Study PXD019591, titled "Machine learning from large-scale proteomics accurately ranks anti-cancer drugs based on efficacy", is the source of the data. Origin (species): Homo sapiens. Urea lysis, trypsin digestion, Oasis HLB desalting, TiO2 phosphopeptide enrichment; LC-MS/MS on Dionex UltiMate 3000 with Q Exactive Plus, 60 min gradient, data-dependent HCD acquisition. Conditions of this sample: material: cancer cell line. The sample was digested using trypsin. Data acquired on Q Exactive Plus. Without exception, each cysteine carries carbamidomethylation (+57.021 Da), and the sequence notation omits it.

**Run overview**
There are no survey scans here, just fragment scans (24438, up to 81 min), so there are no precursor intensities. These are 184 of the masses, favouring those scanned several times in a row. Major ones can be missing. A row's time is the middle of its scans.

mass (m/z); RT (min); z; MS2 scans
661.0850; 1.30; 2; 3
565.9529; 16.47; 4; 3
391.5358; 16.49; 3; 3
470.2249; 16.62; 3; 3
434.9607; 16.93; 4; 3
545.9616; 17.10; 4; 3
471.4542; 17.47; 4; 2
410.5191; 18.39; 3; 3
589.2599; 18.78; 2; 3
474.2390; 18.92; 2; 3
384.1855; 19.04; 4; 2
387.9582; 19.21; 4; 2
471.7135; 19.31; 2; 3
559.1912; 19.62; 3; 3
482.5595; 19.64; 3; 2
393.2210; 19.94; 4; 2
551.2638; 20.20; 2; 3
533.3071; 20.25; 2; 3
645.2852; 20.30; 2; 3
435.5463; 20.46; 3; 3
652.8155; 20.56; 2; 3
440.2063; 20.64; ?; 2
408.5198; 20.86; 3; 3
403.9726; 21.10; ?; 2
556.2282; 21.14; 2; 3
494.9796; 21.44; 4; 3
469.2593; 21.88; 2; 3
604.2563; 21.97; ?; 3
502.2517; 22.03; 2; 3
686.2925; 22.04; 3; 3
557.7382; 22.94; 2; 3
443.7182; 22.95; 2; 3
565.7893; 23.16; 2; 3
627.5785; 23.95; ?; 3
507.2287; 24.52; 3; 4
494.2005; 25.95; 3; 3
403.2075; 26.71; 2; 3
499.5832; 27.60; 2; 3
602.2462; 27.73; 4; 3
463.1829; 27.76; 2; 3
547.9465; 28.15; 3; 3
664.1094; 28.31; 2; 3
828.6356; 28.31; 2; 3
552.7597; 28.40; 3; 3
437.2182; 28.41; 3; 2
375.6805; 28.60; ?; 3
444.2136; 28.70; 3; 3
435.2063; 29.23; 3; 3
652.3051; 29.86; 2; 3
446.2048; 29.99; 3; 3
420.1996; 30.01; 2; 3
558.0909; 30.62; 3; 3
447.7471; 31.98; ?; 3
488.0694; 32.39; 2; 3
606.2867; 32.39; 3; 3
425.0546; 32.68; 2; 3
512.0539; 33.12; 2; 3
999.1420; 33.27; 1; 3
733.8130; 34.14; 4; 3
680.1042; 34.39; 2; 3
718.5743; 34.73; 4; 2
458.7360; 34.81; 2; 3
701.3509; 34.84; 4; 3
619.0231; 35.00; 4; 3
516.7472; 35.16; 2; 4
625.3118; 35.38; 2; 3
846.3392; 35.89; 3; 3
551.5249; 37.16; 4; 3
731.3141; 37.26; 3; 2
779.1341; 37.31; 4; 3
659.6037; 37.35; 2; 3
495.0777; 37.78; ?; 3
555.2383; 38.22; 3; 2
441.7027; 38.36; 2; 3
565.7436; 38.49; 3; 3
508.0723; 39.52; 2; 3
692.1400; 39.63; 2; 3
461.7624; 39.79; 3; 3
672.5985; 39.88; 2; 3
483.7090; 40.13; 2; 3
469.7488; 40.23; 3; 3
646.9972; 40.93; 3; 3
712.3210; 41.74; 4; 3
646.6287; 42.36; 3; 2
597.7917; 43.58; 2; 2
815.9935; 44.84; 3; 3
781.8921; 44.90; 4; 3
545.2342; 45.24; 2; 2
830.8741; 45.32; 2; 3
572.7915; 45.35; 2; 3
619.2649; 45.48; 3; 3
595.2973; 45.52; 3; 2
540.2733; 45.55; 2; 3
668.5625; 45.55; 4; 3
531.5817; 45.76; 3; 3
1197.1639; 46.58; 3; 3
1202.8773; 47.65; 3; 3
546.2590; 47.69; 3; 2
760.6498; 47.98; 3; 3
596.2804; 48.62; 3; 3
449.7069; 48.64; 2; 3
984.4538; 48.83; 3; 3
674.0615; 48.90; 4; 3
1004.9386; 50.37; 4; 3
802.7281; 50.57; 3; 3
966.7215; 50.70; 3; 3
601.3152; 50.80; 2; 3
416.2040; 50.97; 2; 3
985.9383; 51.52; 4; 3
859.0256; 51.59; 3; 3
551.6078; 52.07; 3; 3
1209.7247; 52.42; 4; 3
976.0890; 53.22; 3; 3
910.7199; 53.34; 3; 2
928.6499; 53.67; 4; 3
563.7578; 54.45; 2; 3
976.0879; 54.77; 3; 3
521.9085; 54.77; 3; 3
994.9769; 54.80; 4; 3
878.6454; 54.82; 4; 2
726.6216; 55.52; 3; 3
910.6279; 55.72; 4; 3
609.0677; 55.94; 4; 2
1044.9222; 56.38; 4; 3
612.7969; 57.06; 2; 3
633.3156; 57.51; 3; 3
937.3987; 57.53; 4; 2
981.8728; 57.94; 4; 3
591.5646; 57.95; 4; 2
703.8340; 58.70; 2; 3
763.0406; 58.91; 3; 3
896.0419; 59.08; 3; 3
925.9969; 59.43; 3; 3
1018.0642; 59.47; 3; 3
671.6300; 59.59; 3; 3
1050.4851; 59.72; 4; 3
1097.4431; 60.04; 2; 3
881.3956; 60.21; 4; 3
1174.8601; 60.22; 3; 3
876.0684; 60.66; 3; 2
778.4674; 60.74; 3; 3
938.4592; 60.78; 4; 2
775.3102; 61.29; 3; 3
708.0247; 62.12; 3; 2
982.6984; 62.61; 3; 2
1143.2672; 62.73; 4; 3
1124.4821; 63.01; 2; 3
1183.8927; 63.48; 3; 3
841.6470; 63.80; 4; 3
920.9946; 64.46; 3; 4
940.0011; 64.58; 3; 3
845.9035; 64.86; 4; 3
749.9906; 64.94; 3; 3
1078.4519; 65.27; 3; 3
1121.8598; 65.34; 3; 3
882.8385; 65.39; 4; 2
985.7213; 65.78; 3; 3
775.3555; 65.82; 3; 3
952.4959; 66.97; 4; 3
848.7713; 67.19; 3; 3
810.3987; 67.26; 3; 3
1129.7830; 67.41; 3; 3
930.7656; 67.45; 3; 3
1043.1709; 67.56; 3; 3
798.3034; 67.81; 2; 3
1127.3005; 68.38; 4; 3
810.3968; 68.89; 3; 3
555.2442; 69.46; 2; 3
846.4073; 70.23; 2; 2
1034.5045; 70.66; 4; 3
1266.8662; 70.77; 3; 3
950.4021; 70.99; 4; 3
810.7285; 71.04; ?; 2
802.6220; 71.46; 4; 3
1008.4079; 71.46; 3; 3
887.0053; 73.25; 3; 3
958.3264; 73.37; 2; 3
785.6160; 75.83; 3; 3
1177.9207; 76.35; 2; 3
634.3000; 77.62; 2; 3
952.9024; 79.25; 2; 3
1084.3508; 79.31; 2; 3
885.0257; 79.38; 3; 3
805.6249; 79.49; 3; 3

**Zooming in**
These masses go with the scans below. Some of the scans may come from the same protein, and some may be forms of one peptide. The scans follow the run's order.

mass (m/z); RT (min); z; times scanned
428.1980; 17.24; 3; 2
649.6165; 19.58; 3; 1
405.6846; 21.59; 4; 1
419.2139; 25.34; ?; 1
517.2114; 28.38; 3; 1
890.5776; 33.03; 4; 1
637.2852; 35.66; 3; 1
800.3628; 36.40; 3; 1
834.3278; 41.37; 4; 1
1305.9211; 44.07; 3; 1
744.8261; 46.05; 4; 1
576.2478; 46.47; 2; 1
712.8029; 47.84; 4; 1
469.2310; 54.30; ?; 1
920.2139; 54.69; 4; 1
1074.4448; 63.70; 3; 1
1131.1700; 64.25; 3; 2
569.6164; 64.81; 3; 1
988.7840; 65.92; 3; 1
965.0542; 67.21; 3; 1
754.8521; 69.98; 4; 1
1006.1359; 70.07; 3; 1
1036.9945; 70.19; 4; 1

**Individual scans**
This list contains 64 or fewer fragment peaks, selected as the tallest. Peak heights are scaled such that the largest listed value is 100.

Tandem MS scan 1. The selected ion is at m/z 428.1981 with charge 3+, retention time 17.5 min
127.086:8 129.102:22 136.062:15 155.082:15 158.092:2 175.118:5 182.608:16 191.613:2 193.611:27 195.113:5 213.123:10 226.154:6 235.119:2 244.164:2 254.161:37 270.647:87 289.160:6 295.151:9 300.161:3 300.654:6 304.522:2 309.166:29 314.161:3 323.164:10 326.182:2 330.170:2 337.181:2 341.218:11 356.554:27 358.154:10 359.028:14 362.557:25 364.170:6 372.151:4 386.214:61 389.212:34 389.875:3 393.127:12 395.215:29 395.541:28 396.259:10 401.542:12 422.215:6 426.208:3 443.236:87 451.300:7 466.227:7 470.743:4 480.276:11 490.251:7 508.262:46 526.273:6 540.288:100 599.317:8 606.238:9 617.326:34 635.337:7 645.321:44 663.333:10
Ions assigned:
127.086,int. PG-CO
155.082,int. PG
158.092,y(1)-NH3
175.118,y(1)
193.611,y(4) 2+
235.119,int. HP
254.161,b(2)
270.647,y(6) 2+
289.160,y(3)
323.164,b(6)-H3PO4 2+
372.151,b(6) 2+
386.214,y(4)
395.541,precursor-H3PO4 3+
426.208,y(5)-NH3
443.236,y(5)
466.227,y(10)-H3PO4 2+
508.262,b(5)-H3PO4
540.288,y(6)
606.238,b(5)
645.321,b(6)-H3PO4
Match: RPS(+79.97)GQHPGPGGR
Match confidence: high, 99%
Other candidates: none close

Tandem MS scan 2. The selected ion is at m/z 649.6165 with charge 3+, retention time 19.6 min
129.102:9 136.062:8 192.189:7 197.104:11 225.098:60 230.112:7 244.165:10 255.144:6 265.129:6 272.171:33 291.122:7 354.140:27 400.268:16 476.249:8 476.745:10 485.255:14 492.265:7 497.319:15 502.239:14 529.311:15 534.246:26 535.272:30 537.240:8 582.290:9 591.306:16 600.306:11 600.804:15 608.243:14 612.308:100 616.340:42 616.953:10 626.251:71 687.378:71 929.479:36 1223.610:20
Ions assigned:
197.104,a(2)
225.098,b(2)
255.144,y(2)-NH3
272.171,y(2)
354.140,b(3)
400.268,y(3)
529.311,y(4)
535.272,y(11)-H3PO4 2+
608.243,b(6)-H2O
612.308,y(13)-H3PO4 2+
616.340,y(5)
616.953,precursor-H3PO4 3+
626.251,b(6)
687.378,y(6)
929.479,y(9)
1223.610,y(13)-H3PO4
Match: SHESNAPGS(+79.97)AGGQASEKPR
Match confidence: high, 99%
Other candidates: none close

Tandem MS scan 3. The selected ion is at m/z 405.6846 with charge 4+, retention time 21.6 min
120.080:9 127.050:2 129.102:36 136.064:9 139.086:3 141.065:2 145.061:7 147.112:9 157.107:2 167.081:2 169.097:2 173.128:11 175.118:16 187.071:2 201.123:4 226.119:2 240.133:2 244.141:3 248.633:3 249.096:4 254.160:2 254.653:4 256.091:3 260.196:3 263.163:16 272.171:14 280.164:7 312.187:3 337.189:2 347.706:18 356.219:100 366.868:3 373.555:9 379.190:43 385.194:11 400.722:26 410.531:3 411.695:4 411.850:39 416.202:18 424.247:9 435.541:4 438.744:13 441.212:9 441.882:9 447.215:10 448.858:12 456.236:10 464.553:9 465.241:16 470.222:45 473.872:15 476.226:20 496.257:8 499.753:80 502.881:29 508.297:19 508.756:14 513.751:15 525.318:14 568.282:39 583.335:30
Ions assigned:
127.050,int. SG-H2O
145.061,int. SG
157.107,y(1)-H2O
173.128,a(2)
175.118,y(1)
187.071,int. GE
201.123,b(2)
240.133,b(3)-H2O
254.160,y(2)-H2O
254.653,y(4)-NH3 2+
263.163,y(4) 2+
272.171,y(2)
400.722,y(7) 2+
411.850,y(10) 3+
456.236,y(8)-H2O 2+
465.241,y(8) 2+
473.872,y(12) 3+
499.753,y(9)-H3PO4 2+
502.881,y(13) 3+
508.297,y(4)-NH3
525.318,y(4)
568.282,y(10)-H3PO4 2+
Match: LSGEHS(+79.97)ESSTPRPR
Match confidence: medium, 80%
Other candidates: LSGEHSES(+79.97)STPRPR, very low, 5%
Localization is not certain.

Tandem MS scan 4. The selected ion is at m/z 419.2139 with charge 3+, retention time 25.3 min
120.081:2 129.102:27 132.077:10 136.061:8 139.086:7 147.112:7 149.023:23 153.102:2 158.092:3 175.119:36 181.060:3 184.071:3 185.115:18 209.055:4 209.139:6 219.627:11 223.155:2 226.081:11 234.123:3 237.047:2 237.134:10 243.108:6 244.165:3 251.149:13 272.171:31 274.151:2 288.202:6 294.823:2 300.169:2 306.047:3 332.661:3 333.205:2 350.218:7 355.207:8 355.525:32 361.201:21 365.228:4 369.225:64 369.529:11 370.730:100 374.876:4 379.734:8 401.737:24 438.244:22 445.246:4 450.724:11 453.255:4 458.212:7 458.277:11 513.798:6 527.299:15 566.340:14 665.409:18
Ions assigned:
158.092,y(1)-NH3
175.119,y(1)
185.115,y(3) 2+
209.139,int. HV-CO
219.627,y(4)-H3PO4 2+
223.155,int. IH-CO
226.081,b(2)-NH3
237.134,int. HV
243.108,b(2)
251.149,int. IH
272.171,y(2)
332.661,y(5) 2+
333.205,y(6)-H3PO4 2+
350.218,int. IHV
365.228,int. HVK
369.225,y(3)
401.737,y(7)-H3PO4 2+
438.244,y(4)-H3PO4
450.724,y(7) 2+
458.277,y(8)-H3PO4 2+
566.340,y(5)-H3PO4
665.409,y(6)-H3PO4
Match: NQIHVKS(+79.97)PPR
Match confidence: high, 99%
Other candidates: none close

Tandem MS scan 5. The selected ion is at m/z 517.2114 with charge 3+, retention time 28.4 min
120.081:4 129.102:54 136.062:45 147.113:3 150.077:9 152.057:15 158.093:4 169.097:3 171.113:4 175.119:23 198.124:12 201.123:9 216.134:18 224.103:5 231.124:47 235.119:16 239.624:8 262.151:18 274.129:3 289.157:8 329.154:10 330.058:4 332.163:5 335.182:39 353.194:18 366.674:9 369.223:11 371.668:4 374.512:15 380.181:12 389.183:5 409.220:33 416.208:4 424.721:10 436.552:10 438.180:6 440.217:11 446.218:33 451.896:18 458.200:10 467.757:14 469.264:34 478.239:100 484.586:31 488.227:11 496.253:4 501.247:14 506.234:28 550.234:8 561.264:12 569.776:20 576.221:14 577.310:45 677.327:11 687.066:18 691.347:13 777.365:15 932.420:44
Ions assigned:
120.081,immonium F
158.093,y(1)-NH3
175.119,y(1)
198.124,b(2)-H2O
216.134,b(2)
239.624,y(4)-H3PO4 2+
262.151,y(2)
289.157,y(5)-H3PO4 2+
332.163,b(7)-H3PO4 2+
335.182,b(3)-H2O
353.194,b(3)
389.183,b(8)-H3PO4 2+
409.220,y(3)
478.239,y(4)-H3PO4
550.234,y(10)-H3PO4 2+
576.221,y(4)
577.310,y(5)-H3PO4
691.347,y(6)-H3PO4
777.365,b(8)-H3PO4
Match: SKHPSGS(+79.97)NVS(+79.97)FSR
Match confidence: low, 50%
Other candidates: SKHPS(+79.97)GSNVS(+79.97)FSR, low, 45%
Localization is not certain.

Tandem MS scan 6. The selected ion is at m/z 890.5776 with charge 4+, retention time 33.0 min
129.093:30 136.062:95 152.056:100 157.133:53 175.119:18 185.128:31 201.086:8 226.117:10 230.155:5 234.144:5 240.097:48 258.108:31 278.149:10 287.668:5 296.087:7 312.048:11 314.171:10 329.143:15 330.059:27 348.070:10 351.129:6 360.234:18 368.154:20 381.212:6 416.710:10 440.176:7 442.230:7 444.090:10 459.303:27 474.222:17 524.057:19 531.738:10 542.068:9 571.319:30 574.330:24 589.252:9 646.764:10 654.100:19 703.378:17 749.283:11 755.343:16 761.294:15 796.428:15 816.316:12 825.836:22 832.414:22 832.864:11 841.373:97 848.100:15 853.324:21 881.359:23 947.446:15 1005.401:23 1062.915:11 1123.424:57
Ions assigned:
157.133,a(2)
175.119,y(1)
185.128,b(2)
230.155,y(4) 2+
287.668,y(5) 2+
314.171,b(3)
329.143,int. QEA
360.234,y(3)
416.710,y(7) 2+
442.230,b(4)
459.303,y(4)
474.222,y(8) 2+
531.738,y(9) 2+
574.330,y(5)
589.252,y(10) 2+
646.764,y(11) 2+
703.378,y(6)
825.836,y(14) 2+
832.414,y(7)
881.359,y(15)-H2O 2+
947.446,y(8)
1005.401,y(17) 2+
1062.915,y(18) 2+
Match: ALEQQEAES(+79.97)DS(+79.97)SDTEEKDDDDDDEEDVGKR
Match confidence: low, 40%
Other candidates: ALEQQEAES(+79.97)DSS(+79.97)DTEEKDDDDDDEEDVGKR, very low, 30%; ALEQQEAESDS(+79.97)S(+79.97)DTEEKDDDDDDEEDVGKR, very low, 20%
Localization is not certain.

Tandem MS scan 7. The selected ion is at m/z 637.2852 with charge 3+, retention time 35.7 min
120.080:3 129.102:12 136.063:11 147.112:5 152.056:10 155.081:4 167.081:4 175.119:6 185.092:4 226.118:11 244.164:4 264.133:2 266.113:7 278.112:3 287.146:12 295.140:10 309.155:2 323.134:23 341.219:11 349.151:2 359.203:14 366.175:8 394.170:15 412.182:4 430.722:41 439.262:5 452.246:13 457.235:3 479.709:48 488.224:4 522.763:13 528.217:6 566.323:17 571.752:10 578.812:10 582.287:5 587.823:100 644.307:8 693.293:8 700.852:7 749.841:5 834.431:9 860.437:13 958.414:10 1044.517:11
Ions assigned:
155.081,int. GP
167.081,int. PS-H2O
175.119,y(1)
185.092,int. PS
226.118,int. PGA
266.113,b(3)-H2O
323.134,b(4)-H2O
359.203,y(3)
394.170,b(5)-H2O
412.182,b(5)
430.722,y(8)-H3PO4 2+
479.709,y(8) 2+
522.763,y(10)-H3PO4 2+
571.752,y(10) 2+
582.287,b(7)
644.307,y(13)-H3PO4 2+
693.293,y(13) 2+
700.852,y(14)-H3PO4 2+
749.841,y(14) 2+
860.437,y(8)-H3PO4
958.414,y(8)
1044.517,y(10)-H3PO4
Match: EGPGALGGEPSPPTHS(+79.97)PSR
Match confidence: medium, 80%
Other candidates: EGPGALGGEPSPPT(+79.97)HSPSR, very low, 10%
Localization is not certain.

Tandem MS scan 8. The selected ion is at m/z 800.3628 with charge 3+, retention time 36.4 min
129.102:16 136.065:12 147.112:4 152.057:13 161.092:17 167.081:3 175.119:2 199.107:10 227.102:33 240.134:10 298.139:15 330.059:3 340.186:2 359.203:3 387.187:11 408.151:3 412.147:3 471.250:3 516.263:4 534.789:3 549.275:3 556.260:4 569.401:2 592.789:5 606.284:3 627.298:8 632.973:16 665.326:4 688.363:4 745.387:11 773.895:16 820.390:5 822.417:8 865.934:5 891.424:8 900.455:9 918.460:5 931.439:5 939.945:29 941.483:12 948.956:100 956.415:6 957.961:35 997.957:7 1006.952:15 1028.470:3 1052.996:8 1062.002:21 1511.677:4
Ions assigned:
161.092,y(2)
240.134,b(2)-H2O
298.139,int. PEA
340.186,int. PEL
387.187,y(4)
471.250,b(8) 2+
549.275,int. PSHLN
556.260,int. PELSE
688.363,b(12) 2+
745.387,b(13) 2+
773.895,b(14) 2+
822.417,b(15) 2+
865.934,b(16) 2+
900.455,b(17)-H3PO4 2+
941.483,b(8)
957.961,b(18)-H3PO4 2+
997.957,b(18)-H2O 2+
1006.952,b(18) 2+
Match: KEKPELSEPSHLNGPSS(+79.97)DPEAA
Match confidence: medium, 70%
Other candidates: KEKPELSEPSHLNGPS(+79.97)SDPEAA, very low, 15%
Localization is not certain.

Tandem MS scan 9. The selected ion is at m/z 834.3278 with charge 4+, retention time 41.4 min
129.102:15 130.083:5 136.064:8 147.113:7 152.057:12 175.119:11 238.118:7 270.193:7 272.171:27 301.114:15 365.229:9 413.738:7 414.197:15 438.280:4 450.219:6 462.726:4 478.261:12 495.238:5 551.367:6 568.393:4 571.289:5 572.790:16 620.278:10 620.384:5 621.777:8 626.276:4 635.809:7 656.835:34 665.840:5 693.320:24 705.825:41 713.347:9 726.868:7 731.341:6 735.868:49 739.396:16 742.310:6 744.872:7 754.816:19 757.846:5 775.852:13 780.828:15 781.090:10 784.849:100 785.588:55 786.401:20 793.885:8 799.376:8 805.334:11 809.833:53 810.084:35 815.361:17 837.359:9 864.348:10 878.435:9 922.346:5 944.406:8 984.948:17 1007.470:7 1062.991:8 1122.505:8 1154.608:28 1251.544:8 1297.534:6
Ions assigned:
129.102,y(1)-H2O
147.113,y(1)
175.119,b(3)-H2O 2+
270.193,b(2)
438.280,b(4)
450.219,y(4)
462.726,b(8)-H3PO4 2+
495.238,y(9)-H2O 2+
551.367,b(5)
620.278,b(11)-H3PO4 2+
620.384,b(6)-H3PO4
626.276,y(11) 2+
693.320,y(6)
742.310,b(13)-H3PO4 2+
809.833,precursor-H3PO4 4+
810.084,precursor-H3PO4 4+ isotope
864.348,b(15)-H3PO4 2+
878.435,y(8)
1007.470,y(9)
1122.505,y(10)
1251.544,y(11)
Match: RLPALS(+79.97)HS(+79.97)EGEEDEDEEEDEGKGWSSEK
Match confidence: high, 99%
Other candidates: none close

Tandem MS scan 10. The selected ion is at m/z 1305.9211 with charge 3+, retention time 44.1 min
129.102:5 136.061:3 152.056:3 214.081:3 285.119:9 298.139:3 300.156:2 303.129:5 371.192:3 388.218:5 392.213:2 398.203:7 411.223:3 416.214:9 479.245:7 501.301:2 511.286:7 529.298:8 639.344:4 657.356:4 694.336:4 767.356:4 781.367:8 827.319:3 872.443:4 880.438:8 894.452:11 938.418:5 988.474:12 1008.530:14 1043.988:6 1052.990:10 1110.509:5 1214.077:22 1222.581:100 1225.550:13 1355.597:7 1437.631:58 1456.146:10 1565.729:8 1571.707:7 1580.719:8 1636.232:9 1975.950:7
Ions assigned:
129.102,y(1)-H2O
214.081,b(3)-H2O
285.119,b(4)-H2O
298.139,int. EPA
303.129,b(4)
388.218,a(5)
392.213,y(4)
398.203,b(5)-H2O
411.223,int. PAEL
416.214,b(5)
479.245,y(5)
501.301,a(6)
511.286,b(6)-H2O
529.298,b(6)
639.344,b(7)-H2O
657.356,b(7)
694.336,y(7)
781.367,y(8)
872.443,b(9)
894.452,y(9)
988.474,y(19) 2+
1043.988,y(20)-H2O 2+
1052.990,y(20) 2+
1110.509,y(21) 2+
1214.077,y(23)-H2O 2+
1225.550,y(12)
1437.631,y(14)
1565.729,y(15)
1975.950,y(19)
Match: SGSALLQSQSS(+79.97)TEDPKDEPAELKPDSEDLSSQSSASK
Match confidence: very low, 35%
Other candidates: SGSALLQSQS(+79.97)STEDPKDEPAELKPDSEDLSSQSSASK, very low, 30%; SGSALLQSQSST(+79.97)EDPKDEPAELKPDSEDLSSQSSASK, very low, 15%
Localization is not certain.

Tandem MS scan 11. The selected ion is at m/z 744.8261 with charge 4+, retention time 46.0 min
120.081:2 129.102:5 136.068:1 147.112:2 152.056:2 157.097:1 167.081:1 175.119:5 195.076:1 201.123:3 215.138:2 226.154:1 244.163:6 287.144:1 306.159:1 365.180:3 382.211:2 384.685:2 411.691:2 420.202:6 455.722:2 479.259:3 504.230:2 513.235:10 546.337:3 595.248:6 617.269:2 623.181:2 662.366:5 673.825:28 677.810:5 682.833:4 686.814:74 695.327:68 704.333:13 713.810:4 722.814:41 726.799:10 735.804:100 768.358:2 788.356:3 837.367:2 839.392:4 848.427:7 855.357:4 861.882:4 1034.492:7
Ions assigned:
120.081,immonium F
129.102,y(1)-H2O
147.112,y(1)
157.097,y(3)-H3PO4 2+
226.154,y(2)-H2O
244.163,y(2)
384.685,b(7) 2+
411.691,b(8)-NH3 2+
420.202,b(8) 2+
455.722,b(9) 2+
504.230,b(10)-H2O 2+
513.235,b(10) 2+
595.248,y(5)
768.358,b(7)
837.367,y(7)
839.392,b(8)
855.357,y(14) 2+
Match: KTAHNSEAADLEESFNEHELEPSS(+79.97)PK
Match confidence: medium, 75%
Other candidates: KTAHNSEAADLEESFNEHELEPS(+79.97)SPK, very low, 10%
Localization is not certain.

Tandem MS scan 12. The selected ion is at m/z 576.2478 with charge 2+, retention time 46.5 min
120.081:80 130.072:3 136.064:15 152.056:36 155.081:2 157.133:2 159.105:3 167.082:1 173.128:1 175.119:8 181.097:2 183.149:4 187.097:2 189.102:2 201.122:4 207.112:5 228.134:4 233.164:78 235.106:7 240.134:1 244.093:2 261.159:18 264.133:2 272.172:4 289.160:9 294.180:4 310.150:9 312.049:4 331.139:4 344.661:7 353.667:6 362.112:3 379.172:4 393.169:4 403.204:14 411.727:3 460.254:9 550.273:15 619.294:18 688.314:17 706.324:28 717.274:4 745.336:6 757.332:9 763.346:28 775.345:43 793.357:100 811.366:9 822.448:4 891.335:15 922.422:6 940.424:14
Ions assigned:
120.081,immonium F
175.119,y(1)
207.112,int. FS-CO
233.164,a(2)
235.106,int. FS
261.159,b(2)
289.160,y(3)
310.150,y(6)-H3PO4 2+
353.667,y(7)-H3PO4 2+
403.204,y(4)
550.273,y(5)
619.294,y(6)-H3PO4
706.324,y(7)-H3PO4
717.274,y(6)
793.357,y(8)-H3PO4
891.335,y(8)
940.424,y(9)-H3PO4
Match: LFSSS(+79.97)FNGGR
Match confidence: high, 99%
Other candidates: none close

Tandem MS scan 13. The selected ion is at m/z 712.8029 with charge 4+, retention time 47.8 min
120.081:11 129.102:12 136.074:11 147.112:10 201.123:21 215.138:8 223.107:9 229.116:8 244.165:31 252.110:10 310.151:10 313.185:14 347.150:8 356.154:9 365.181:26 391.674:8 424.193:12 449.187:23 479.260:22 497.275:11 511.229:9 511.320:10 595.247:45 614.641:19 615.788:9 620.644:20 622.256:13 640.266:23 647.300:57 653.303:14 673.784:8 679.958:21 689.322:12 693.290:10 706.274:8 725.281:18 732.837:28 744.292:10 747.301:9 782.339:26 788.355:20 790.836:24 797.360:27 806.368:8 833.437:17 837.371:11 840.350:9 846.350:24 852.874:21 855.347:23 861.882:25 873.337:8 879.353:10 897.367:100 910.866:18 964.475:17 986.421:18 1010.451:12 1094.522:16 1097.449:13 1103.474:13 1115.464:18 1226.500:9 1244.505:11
Ions assigned:
120.081,immonium F
129.102,y(1)-H2O
147.112,y(1)
201.123,int. DL-CO
229.116,int. DL
244.165,y(2)
252.110,int. HN
310.151,b(3)
313.185,y(3)-H3PO4
347.150,b(7)-H2O 2+
356.154,b(7) 2+
391.674,b(8) 2+
424.193,b(4)
449.187,b(9) 2+
497.275,y(5)-H3PO4
511.229,b(5)
595.247,y(5)
622.256,b(6)-H2O
640.266,b(6)
673.784,y(11) 2+
693.290,b(7)-H2O
706.274,y(6)-H2O
782.339,b(8)
790.836,y(13) 2+
806.368,y(14)-H3PO4 2+
837.371,y(7)
846.350,y(14)-H2O 2+
855.347,y(14) 2+
879.353,b(9)-H2O
897.367,b(9)
910.866,y(15)-H2O 2+
1010.451,b(10)
1103.474,y(9)
Match: TAHNSEAADLEESFNEHELEPSS(+79.97)PK
Match confidence: fairly high, 95%
Other candidates: none close

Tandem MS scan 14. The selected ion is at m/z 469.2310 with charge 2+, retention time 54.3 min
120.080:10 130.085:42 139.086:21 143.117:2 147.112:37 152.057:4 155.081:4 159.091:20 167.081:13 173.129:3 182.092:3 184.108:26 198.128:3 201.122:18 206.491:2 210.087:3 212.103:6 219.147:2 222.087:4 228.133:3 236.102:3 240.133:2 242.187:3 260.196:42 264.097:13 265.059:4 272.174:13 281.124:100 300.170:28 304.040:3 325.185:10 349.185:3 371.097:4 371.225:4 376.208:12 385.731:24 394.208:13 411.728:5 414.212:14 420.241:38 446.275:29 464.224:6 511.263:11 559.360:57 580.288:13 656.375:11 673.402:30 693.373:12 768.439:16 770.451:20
Ions assigned:
130.085,y(1)-NH3
147.112,y(1)
159.091,immonium W
167.081,b(2)-H3PO4
184.108,int. PN-CO
212.103,int. PN
228.133,int. NL
242.187,y(2)-H2O
260.196,y(2)
265.059,b(2)
272.174,int. LW-CO
281.124,b(3)-H3PO4
300.170,int. LW
325.185,int. PNL
385.731,y(6) 2+
394.208,b(4)-H3PO4
414.212,int. NLW
420.241,precursor-H3PO4 2+
446.275,y(3)
511.263,int. PNLW
559.360,y(4)
580.288,b(5)-H3PO4
656.375,y(5)-NH3
673.402,y(5)
693.373,b(6)-H3PO4
770.451,y(6)
Match: S(+79.97)PNLWLK
Match confidence: high, 99%
Other candidates: none close

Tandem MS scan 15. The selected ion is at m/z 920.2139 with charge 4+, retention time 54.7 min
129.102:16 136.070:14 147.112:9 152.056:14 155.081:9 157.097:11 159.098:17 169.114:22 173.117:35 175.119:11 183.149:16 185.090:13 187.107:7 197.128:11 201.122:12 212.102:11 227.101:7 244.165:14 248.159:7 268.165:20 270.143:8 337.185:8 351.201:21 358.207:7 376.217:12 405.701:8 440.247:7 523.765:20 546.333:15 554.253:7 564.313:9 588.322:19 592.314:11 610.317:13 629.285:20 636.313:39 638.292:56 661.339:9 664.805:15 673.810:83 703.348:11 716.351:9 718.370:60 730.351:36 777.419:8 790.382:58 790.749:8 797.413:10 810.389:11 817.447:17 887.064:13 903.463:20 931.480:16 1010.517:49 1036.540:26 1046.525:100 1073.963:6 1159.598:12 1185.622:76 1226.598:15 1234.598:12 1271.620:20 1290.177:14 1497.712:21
Ions assigned:
129.102,y(1)-H2O
147.112,y(1)
155.081,b(2)-H2O
248.159,y(2)
268.165,int. APV
270.143,b(3)
351.201,b(4)-H2O
358.207,y(3)-H2O
376.217,y(3)
440.247,b(5)
554.253,int. PNENV
610.317,b(7)-H2O
636.313,y(12) 2+
718.370,y(7)
790.382,y(15)-NH3 2+
931.480,y(9)
1010.517,y(19) 2+
1185.622,y(23)-H3PO4 2+
1234.598,y(23) 2+
1271.620,y(12)
1497.712,y(14)
Match: TAPVASTPSSTPIPALS(+79.97)PPTKVPEPNENVGDAVQTK
Match confidence: fairly high, 85%
Other candidates: none close

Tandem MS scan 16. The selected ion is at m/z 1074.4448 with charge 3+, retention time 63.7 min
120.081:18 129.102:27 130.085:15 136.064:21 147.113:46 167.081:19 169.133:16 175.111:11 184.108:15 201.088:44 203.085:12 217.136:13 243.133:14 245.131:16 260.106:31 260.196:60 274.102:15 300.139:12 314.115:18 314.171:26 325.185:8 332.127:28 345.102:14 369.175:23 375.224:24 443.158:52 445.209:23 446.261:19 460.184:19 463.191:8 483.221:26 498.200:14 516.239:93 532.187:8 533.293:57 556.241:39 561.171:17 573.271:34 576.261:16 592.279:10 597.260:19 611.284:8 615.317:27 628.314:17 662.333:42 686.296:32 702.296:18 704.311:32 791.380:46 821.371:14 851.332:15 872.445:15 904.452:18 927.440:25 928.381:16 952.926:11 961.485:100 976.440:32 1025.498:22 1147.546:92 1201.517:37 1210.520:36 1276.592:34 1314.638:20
Ions assigned:
120.081,immonium F
129.102,y(1)-H2O
130.085,y(1)-NH3
147.113,y(1)
201.088,int. AE
203.085,int. MA
217.136,int. LM-CO
243.133,int. EL
245.131,int. LM
260.106,b(2)
260.196,y(2)
274.102,int. SAD
314.115,b(3)-NH3
314.171,int. AEL
332.127,int. MAE
369.175,int. PVGD
375.224,y(3)
443.158,b(4)-NH3
445.209,int. MAEL
446.261,y(4)
460.184,b(4)
483.221,int. PVGDN
533.293,y(5)
556.241,b(5)-NH3
573.271,b(5)
597.260,int. PVGDNN
662.333,y(6)
686.296,b(6)-H2O
704.311,b(6)
791.380,y(7)
961.485,y(9)
1147.546,y(11)
1210.520,y(23)-H3PO4 2+
1276.592,y(12)
Match: QMAELMPVGDNNFS(+79.97)DSEEGEGLEESADIK
Match confidence: low, 60%
Other candidates: QMAELMPVGDNNFSDS(+79.97)EEGEGLEESADIK, low, 40%
Localization is not certain.

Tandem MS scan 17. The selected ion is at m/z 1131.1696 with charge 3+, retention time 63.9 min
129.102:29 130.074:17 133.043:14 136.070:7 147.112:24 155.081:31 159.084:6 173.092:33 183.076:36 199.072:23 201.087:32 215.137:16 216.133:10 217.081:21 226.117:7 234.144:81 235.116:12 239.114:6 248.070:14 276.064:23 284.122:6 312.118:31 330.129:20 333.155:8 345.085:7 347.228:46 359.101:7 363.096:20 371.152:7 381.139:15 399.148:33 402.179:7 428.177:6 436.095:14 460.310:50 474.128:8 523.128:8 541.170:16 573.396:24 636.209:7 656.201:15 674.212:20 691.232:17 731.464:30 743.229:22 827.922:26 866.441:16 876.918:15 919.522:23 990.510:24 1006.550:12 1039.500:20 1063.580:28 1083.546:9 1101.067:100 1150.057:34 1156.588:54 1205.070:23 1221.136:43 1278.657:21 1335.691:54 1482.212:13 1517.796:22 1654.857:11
Ions assigned:
129.102,y(1)-H2O
133.043,immonium C(cam)
147.112,y(1)
173.092,a(2)
183.076,b(2)-H2O
199.072,int. ES-H2O
201.087,b(2)
215.137,int. LT
216.133,y(2)-H2O
217.081,int. ES
234.144,y(2)
239.114,int. TH
248.070,int. SC
276.064,int. CD
312.118,b(3)-H2O
330.129,b(3)
333.155,int. QGF
345.085,int. SCD-H2O
347.228,y(3)
363.096,int. SCD
399.148,b(4)-H2O
402.179,int. CLQ
436.095,int. CDC
460.310,y(4)
523.128,int. SCDC
573.396,y(5)
674.212,b(6)-H2O
731.464,y(7)
827.922,y(18)-H3PO4 2+
876.918,y(18) 2+
919.522,y(9)
1006.550,y(10)
1039.500,y(21)-NH3 2+
1063.580,y(11)
1101.067,y(23)-H3PO4 2+
1150.057,y(23) 2+
1205.070,y(24)-H2O 2+
1278.657,y(14)
1335.691,y(15)
1517.796,y(17)-H3PO4
1654.857,y(18)-H3PO4
Match: EAESCDCLQGFQLTHS(+79.97)LGGGTGSGMGTLLISK
Match confidence: medium, 65%
Other candidates: EAESCDCLQGFQLTHS(+79.97)LGGGTGSGMGTLLLSK, very low, 35%
Leucine and isoleucine cannot be told apart here.

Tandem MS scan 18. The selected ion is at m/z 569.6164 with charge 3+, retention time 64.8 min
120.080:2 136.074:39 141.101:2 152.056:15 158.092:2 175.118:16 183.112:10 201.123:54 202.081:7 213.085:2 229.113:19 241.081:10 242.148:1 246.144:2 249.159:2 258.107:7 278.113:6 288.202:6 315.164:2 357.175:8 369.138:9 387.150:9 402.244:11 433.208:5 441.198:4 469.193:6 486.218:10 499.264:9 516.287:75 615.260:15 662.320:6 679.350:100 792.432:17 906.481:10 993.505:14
Ions assigned:
136.074,immonium Y
158.092,y(1)-NH3
175.118,y(1)
201.123,a(2)
202.081,int. SN
242.148,int. LQ
258.107,int. QE
278.113,int. YN
288.202,y(2)
315.164,int. SNL
357.175,b(3)
369.138,int. QEE-H2O
387.150,int. QEE
402.244,y(3)
469.193,b(4)-NH3
486.218,b(4)
499.264,y(4)-NH3
516.287,y(4)
615.260,b(5)
662.320,y(5)-NH3
679.350,y(5)
792.432,y(6)
906.481,y(7)
993.505,y(8)
Match: DLQEEVSNLYNNIR
Match confidence: high, 99%
Other candidates: none close

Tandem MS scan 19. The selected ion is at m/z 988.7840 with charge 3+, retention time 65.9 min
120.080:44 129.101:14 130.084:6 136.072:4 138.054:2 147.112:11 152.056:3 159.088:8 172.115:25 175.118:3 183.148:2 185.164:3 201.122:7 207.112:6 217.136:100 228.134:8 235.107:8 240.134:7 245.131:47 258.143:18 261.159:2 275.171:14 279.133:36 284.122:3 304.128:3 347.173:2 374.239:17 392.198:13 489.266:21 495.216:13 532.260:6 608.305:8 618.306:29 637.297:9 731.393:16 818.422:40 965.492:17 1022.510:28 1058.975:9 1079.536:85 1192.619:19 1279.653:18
Ions assigned:
120.080,immonium F
129.101,y(1)-H2O
130.084,y(1)-NH3
147.112,y(1)
201.122,int. SL
207.112,int. FS-CO
217.136,a(2)
228.134,int. VQ
235.107,int. FS
245.131,b(2)
258.143,y(2)-NH3
261.159,int. LF
275.171,y(2)
374.239,y(3)
392.198,b(3)
489.266,y(4)
618.306,y(5)
637.297,b(6)
731.393,y(6)
818.422,y(7)
965.492,y(8)
1022.510,y(9)
1079.536,y(10)
1192.619,y(11)
1279.653,y(12)
Match: MLFSSALVSSHS(+79.97)DNESLGGFSIEDVQK
Match confidence: very low, 35%
Other candidates: MLFSSALVS(+79.97)SHSDNESLGGFSIEDVQK, very low, 35%; MLFSSALVSS(+79.97)HSDNESLGGFSIEDVQK, very low, 25%
Localization is not certain.

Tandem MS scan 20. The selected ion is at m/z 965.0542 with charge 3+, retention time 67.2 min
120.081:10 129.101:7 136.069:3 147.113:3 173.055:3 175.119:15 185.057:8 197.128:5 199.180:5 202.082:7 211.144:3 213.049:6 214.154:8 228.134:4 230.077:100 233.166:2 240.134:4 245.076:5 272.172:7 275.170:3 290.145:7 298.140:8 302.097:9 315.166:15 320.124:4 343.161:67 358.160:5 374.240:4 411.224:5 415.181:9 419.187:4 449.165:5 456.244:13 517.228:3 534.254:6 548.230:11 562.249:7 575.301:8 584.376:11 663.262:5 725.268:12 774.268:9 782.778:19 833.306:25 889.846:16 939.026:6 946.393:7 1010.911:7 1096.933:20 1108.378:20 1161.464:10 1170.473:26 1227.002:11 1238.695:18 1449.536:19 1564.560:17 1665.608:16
Ions assigned:
120.081,immonium F
173.055,int. GD
175.119,y(1)
202.082,a(2)
213.049,b(2)-NH3
228.134,int. NL
230.077,b(2)
245.076,int. DE
290.145,y(2)
302.097,int. GDE
315.166,a(3)
320.124,int. FGD
343.161,b(3)
358.160,int. DEI
415.181,int. GDEI
419.187,y(3)
449.165,int. FGDE
456.244,b(4)
548.230,y(4)
663.262,y(5)
725.268,y(12)-H3PO4 2+
782.778,y(13)-H3PO4 2+
833.306,y(14)-H3PO4 2+
889.846,y(15)-H3PO4 2+
946.393,y(16)-H3PO4 2+
1010.911,y(17)-H3PO4 2+
1096.933,y(19)-H3PO4 2+
1108.378,y(9)-H3PO4
1170.473,y(20)-H3PO4 2+
1227.002,y(21)-H3PO4 2+
1449.536,y(12)-H3PO4
1564.560,y(13)-H3PO4
1665.608,y(14)-H3PO4
Match: DNLLFGDEIITN(+0.98)GFHS(+79.97)CESDEEDR
Match confidence: fairly high, 90%
Other candidates: none close

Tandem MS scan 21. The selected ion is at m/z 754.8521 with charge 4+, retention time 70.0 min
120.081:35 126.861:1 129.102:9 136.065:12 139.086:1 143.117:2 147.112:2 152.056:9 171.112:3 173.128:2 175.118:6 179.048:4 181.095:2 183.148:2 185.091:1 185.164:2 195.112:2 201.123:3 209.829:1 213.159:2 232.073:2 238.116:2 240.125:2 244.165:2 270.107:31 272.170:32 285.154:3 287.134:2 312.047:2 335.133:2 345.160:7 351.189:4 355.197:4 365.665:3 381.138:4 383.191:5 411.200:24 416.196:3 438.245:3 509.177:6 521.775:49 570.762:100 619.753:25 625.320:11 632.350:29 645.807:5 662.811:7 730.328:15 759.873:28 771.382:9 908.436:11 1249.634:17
Ions assigned:
120.081,immonium F
143.117,a(2)
171.112,b(2)
175.118,y(1)
185.164,int. IV-CO
195.112,int. PP
213.159,int. IV
270.107,int. PGD
272.170,y(2)
365.665,y(6) 2+
383.191,int. PGDL
438.245,y(4)-H3PO4
509.177,int. PPFS(+79.97)
570.762,y(10)-H3PO4 2+
619.753,y(10) 2+
625.320,b(11) 2+
632.350,y(6)-H3PO4
730.328,y(6)
759.873,b(14) 2+
908.436,b(8)
1249.634,b(11)
Match: GIKDDEHIVLEPGDLFPPFS(+79.97)PPPS(+79.97)PR
Match confidence: fairly high, 90%
Other candidates: none close

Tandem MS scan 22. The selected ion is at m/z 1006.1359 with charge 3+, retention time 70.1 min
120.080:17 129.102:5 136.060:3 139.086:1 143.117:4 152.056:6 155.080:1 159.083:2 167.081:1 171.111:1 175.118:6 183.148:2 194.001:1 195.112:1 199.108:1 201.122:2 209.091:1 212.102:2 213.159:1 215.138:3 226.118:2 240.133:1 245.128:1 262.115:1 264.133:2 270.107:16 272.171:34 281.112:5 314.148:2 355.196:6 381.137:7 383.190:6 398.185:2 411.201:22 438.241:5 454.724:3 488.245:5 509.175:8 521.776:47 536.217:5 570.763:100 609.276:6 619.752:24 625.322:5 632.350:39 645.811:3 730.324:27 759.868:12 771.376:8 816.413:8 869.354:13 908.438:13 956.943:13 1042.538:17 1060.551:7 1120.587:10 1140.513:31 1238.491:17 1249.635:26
Same neutral mass as scan 21, at another charge and at about the same time. Recurring here: scan 21's b(8), b(11), b(11) 2+, b(14) 2+, y(1), y(2), y(6) and y(10) 2+.
Ions assigned:
120.080,immonium F
143.117,a(2)
155.080,int. PG
171.111,b(2)
175.118,y(1)
195.112,int. PP
199.108,b(4)-NH3 2+
213.159,int. IV
245.128,int. FP
270.107,int. PGD
272.171,y(2)
383.190,int. PGDL
398.185,b(7) 2+
438.241,y(4)-H3PO4
454.724,b(8) 2+
509.175,int. PPFS(+79.97)
536.217,y(4)
570.763,y(10)-H3PO4 2+
619.752,y(10) 2+
625.322,b(11) 2+
632.350,y(6)-H3PO4
730.324,y(6)
759.868,b(14) 2+
816.413,b(15) 2+
908.438,b(8)
1120.587,b(10)
1140.513,y(10)-H3PO4
1238.491,y(10)
1249.635,b(11)
Match: GIKDDEHIVLEPGDLFPPFS(+79.97)PPPS(+79.97)PR
Match confidence: high, 99%
Other candidates: none close

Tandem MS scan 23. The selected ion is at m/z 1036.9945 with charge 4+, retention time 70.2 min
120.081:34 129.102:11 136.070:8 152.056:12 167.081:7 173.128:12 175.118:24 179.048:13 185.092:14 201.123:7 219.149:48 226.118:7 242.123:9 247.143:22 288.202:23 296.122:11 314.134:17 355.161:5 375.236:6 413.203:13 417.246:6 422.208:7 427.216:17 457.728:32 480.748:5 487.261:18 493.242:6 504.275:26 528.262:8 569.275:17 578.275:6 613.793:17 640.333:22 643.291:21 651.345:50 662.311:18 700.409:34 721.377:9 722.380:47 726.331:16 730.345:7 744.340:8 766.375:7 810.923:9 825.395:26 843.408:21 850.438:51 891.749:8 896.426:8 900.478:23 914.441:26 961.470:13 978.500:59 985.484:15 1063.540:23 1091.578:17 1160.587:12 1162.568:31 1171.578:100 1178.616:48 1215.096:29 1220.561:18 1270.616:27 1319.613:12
Ions assigned:
120.081,immonium F
167.081,int. PS-H2O
173.128,int. TV-CO
175.118,y(1)
185.092,int. PS
201.123,int. TV
219.149,a(2)
247.143,b(2)
288.202,y(2)
296.122,int. PSE-H2O
314.134,int. PSE
417.246,y(3)
427.216,int. PSEI
480.748,y(8)-H2O 2+
504.275,y(4)
528.262,int. PSEIT
643.291,y(17) 3+
651.345,y(5)
722.380,y(6)
850.438,y(7)
961.470,y(8)-NH3
978.500,y(8)
1091.578,y(9)
1160.587,b(11)
1171.578,y(22)-H3PO4 2+
1178.616,y(10)
1215.096,y(23)-H3PO4 2+
1220.561,y(22) 2+
1319.613,y(24)-NH3 2+
Match: VFPSEITDTVAASTAQSPGMNLSHS(+79.97)ASSLSLQQAFSELR
Match confidence: very low, 25%
Other candidates: VFPSEITDTVAASTAQSPGMNLSHSAS(+79.97)SLSLQQAFSELR, very low, 25%; VFPSEITDTVAASTAQSPGMNLS(+79.97)HSASSLSLQQAFSELR, very low, 25%; VFPSEITDTVAASTAQSPGMNLSHSASS(+79.97)LSLQQAFSELR, very low, 10%
Localization is not certain.

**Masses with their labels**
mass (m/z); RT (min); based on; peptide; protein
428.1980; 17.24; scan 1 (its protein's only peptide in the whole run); RPS(+79.97)GQHPGPGGR; DGKZ (rests on one peptide)
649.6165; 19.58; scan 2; SHESNAPGS(+79.97)AGGQASEKPR; MIDEAS
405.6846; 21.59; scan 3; LSGEHS(+79.97)ESSTPRPR (site uncertain); POGZ
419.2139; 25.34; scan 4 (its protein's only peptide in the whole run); NQIHVKS(+79.97)PPR; GPS1 (rests on one peptide)
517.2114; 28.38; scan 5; SKHPSGS(+79.97)NVS(+79.97)FSR (site uncertain); TMEM94
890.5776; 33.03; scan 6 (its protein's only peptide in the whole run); ALEQQEAES(+79.97)DS(+79.97)SDTEEKDDDDDDEEDVGKR (site uncertain); MAK16 (rests on one peptide)
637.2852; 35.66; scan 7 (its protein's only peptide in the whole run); EGPGALGGEPSPPTHS(+79.97)PSR (site uncertain); KRBA1 (rests on one peptide)
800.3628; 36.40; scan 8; KEKPELSEPSHLNGPSS(+79.97)DPEAA (site uncertain); WNK1
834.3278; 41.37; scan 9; RLPALS(+79.97)HS(+79.97)EGEEDEDEEEDEGKGWSSEK; BRPF1
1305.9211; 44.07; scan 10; SGSALLQSQSS(+79.97)TEDPKDEPAELKPDSEDLSSQSSASK (site uncertain); RNF20
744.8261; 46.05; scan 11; KTAHNSEAADLEESFNEHELEPSS(+79.97)PK (site uncertain); a variant or close relative of PHF6
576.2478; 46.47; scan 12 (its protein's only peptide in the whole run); LFSSS(+79.97)FNGGR; RNF10 (rests on one peptide)
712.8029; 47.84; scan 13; TAHNSEAADLEESFNEHELEPSS(+79.97)PK; a variant or close relative of PHF6
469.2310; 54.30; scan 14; S(+79.97)PNLWLK; PRKDC
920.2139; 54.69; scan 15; TAPVASTPSSTPIPALS(+79.97)PPTKVPEPNENVGDAVQTK; POGZ
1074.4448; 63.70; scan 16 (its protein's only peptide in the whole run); QMAELMPVGDNNFS(+79.97)DSEEGEGLEESADIK (site uncertain); REST (rests on one peptide)
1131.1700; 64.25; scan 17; EAESCDCLQGFQLTHS(+79.97)LGGGTGSGMGTLLISK (I or L uncertain); TUBB4B (or a close relative)
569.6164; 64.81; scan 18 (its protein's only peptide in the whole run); DLQEEVSNLYNNIR; UFL1 (rests on one peptide)
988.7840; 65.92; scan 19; MLFSSALVSSHS(+79.97)DNESLGGFSIEDVQK (site uncertain); PHF6
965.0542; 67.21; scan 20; DNLLFGDEIITN(+0.98)GFHS(+79.97)CESDEEDR; SIRT1
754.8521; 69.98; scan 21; GIKDDEHIVLEPGDLFPPFS(+79.97)PPPS(+79.97)PR; TMEM94
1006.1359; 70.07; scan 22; GIKDDEHIVLEPGDLFPPFS(+79.97)PPPS(+79.97)PR; TMEM94
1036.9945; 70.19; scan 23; VFPSEITDTVAASTAQSPGMNLSHS(+79.97)ASSLSLQQAFSELR (site uncertain); WNK1

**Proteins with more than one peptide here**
- Scans 3 and 15: 2 peptides of Pogo transposable element with ZNF domain (POGZ, Q7Z3K3). These scans cover residues 429-464 and 1359-1372 of its 1410 residues.
- Scans 5, 21 and 22: 2 peptides of Transmembrane protein 94 (TMEM94, Q12767). These scans cover residues 202-227 and 509-521 of its 1356 residues.
- Scans 8 and 23: 2 peptides of Serine/threonine-protein kinase WNK1 (WNK1, Q9H4A3). These scans cover residues 1273-1311 and 1996-2017 of its 2382 residues.
- Scans 11, 13 and 19: 3 peptides of PHD finger protein 6 (PHF6, Q8IWS0) or of its close relatives.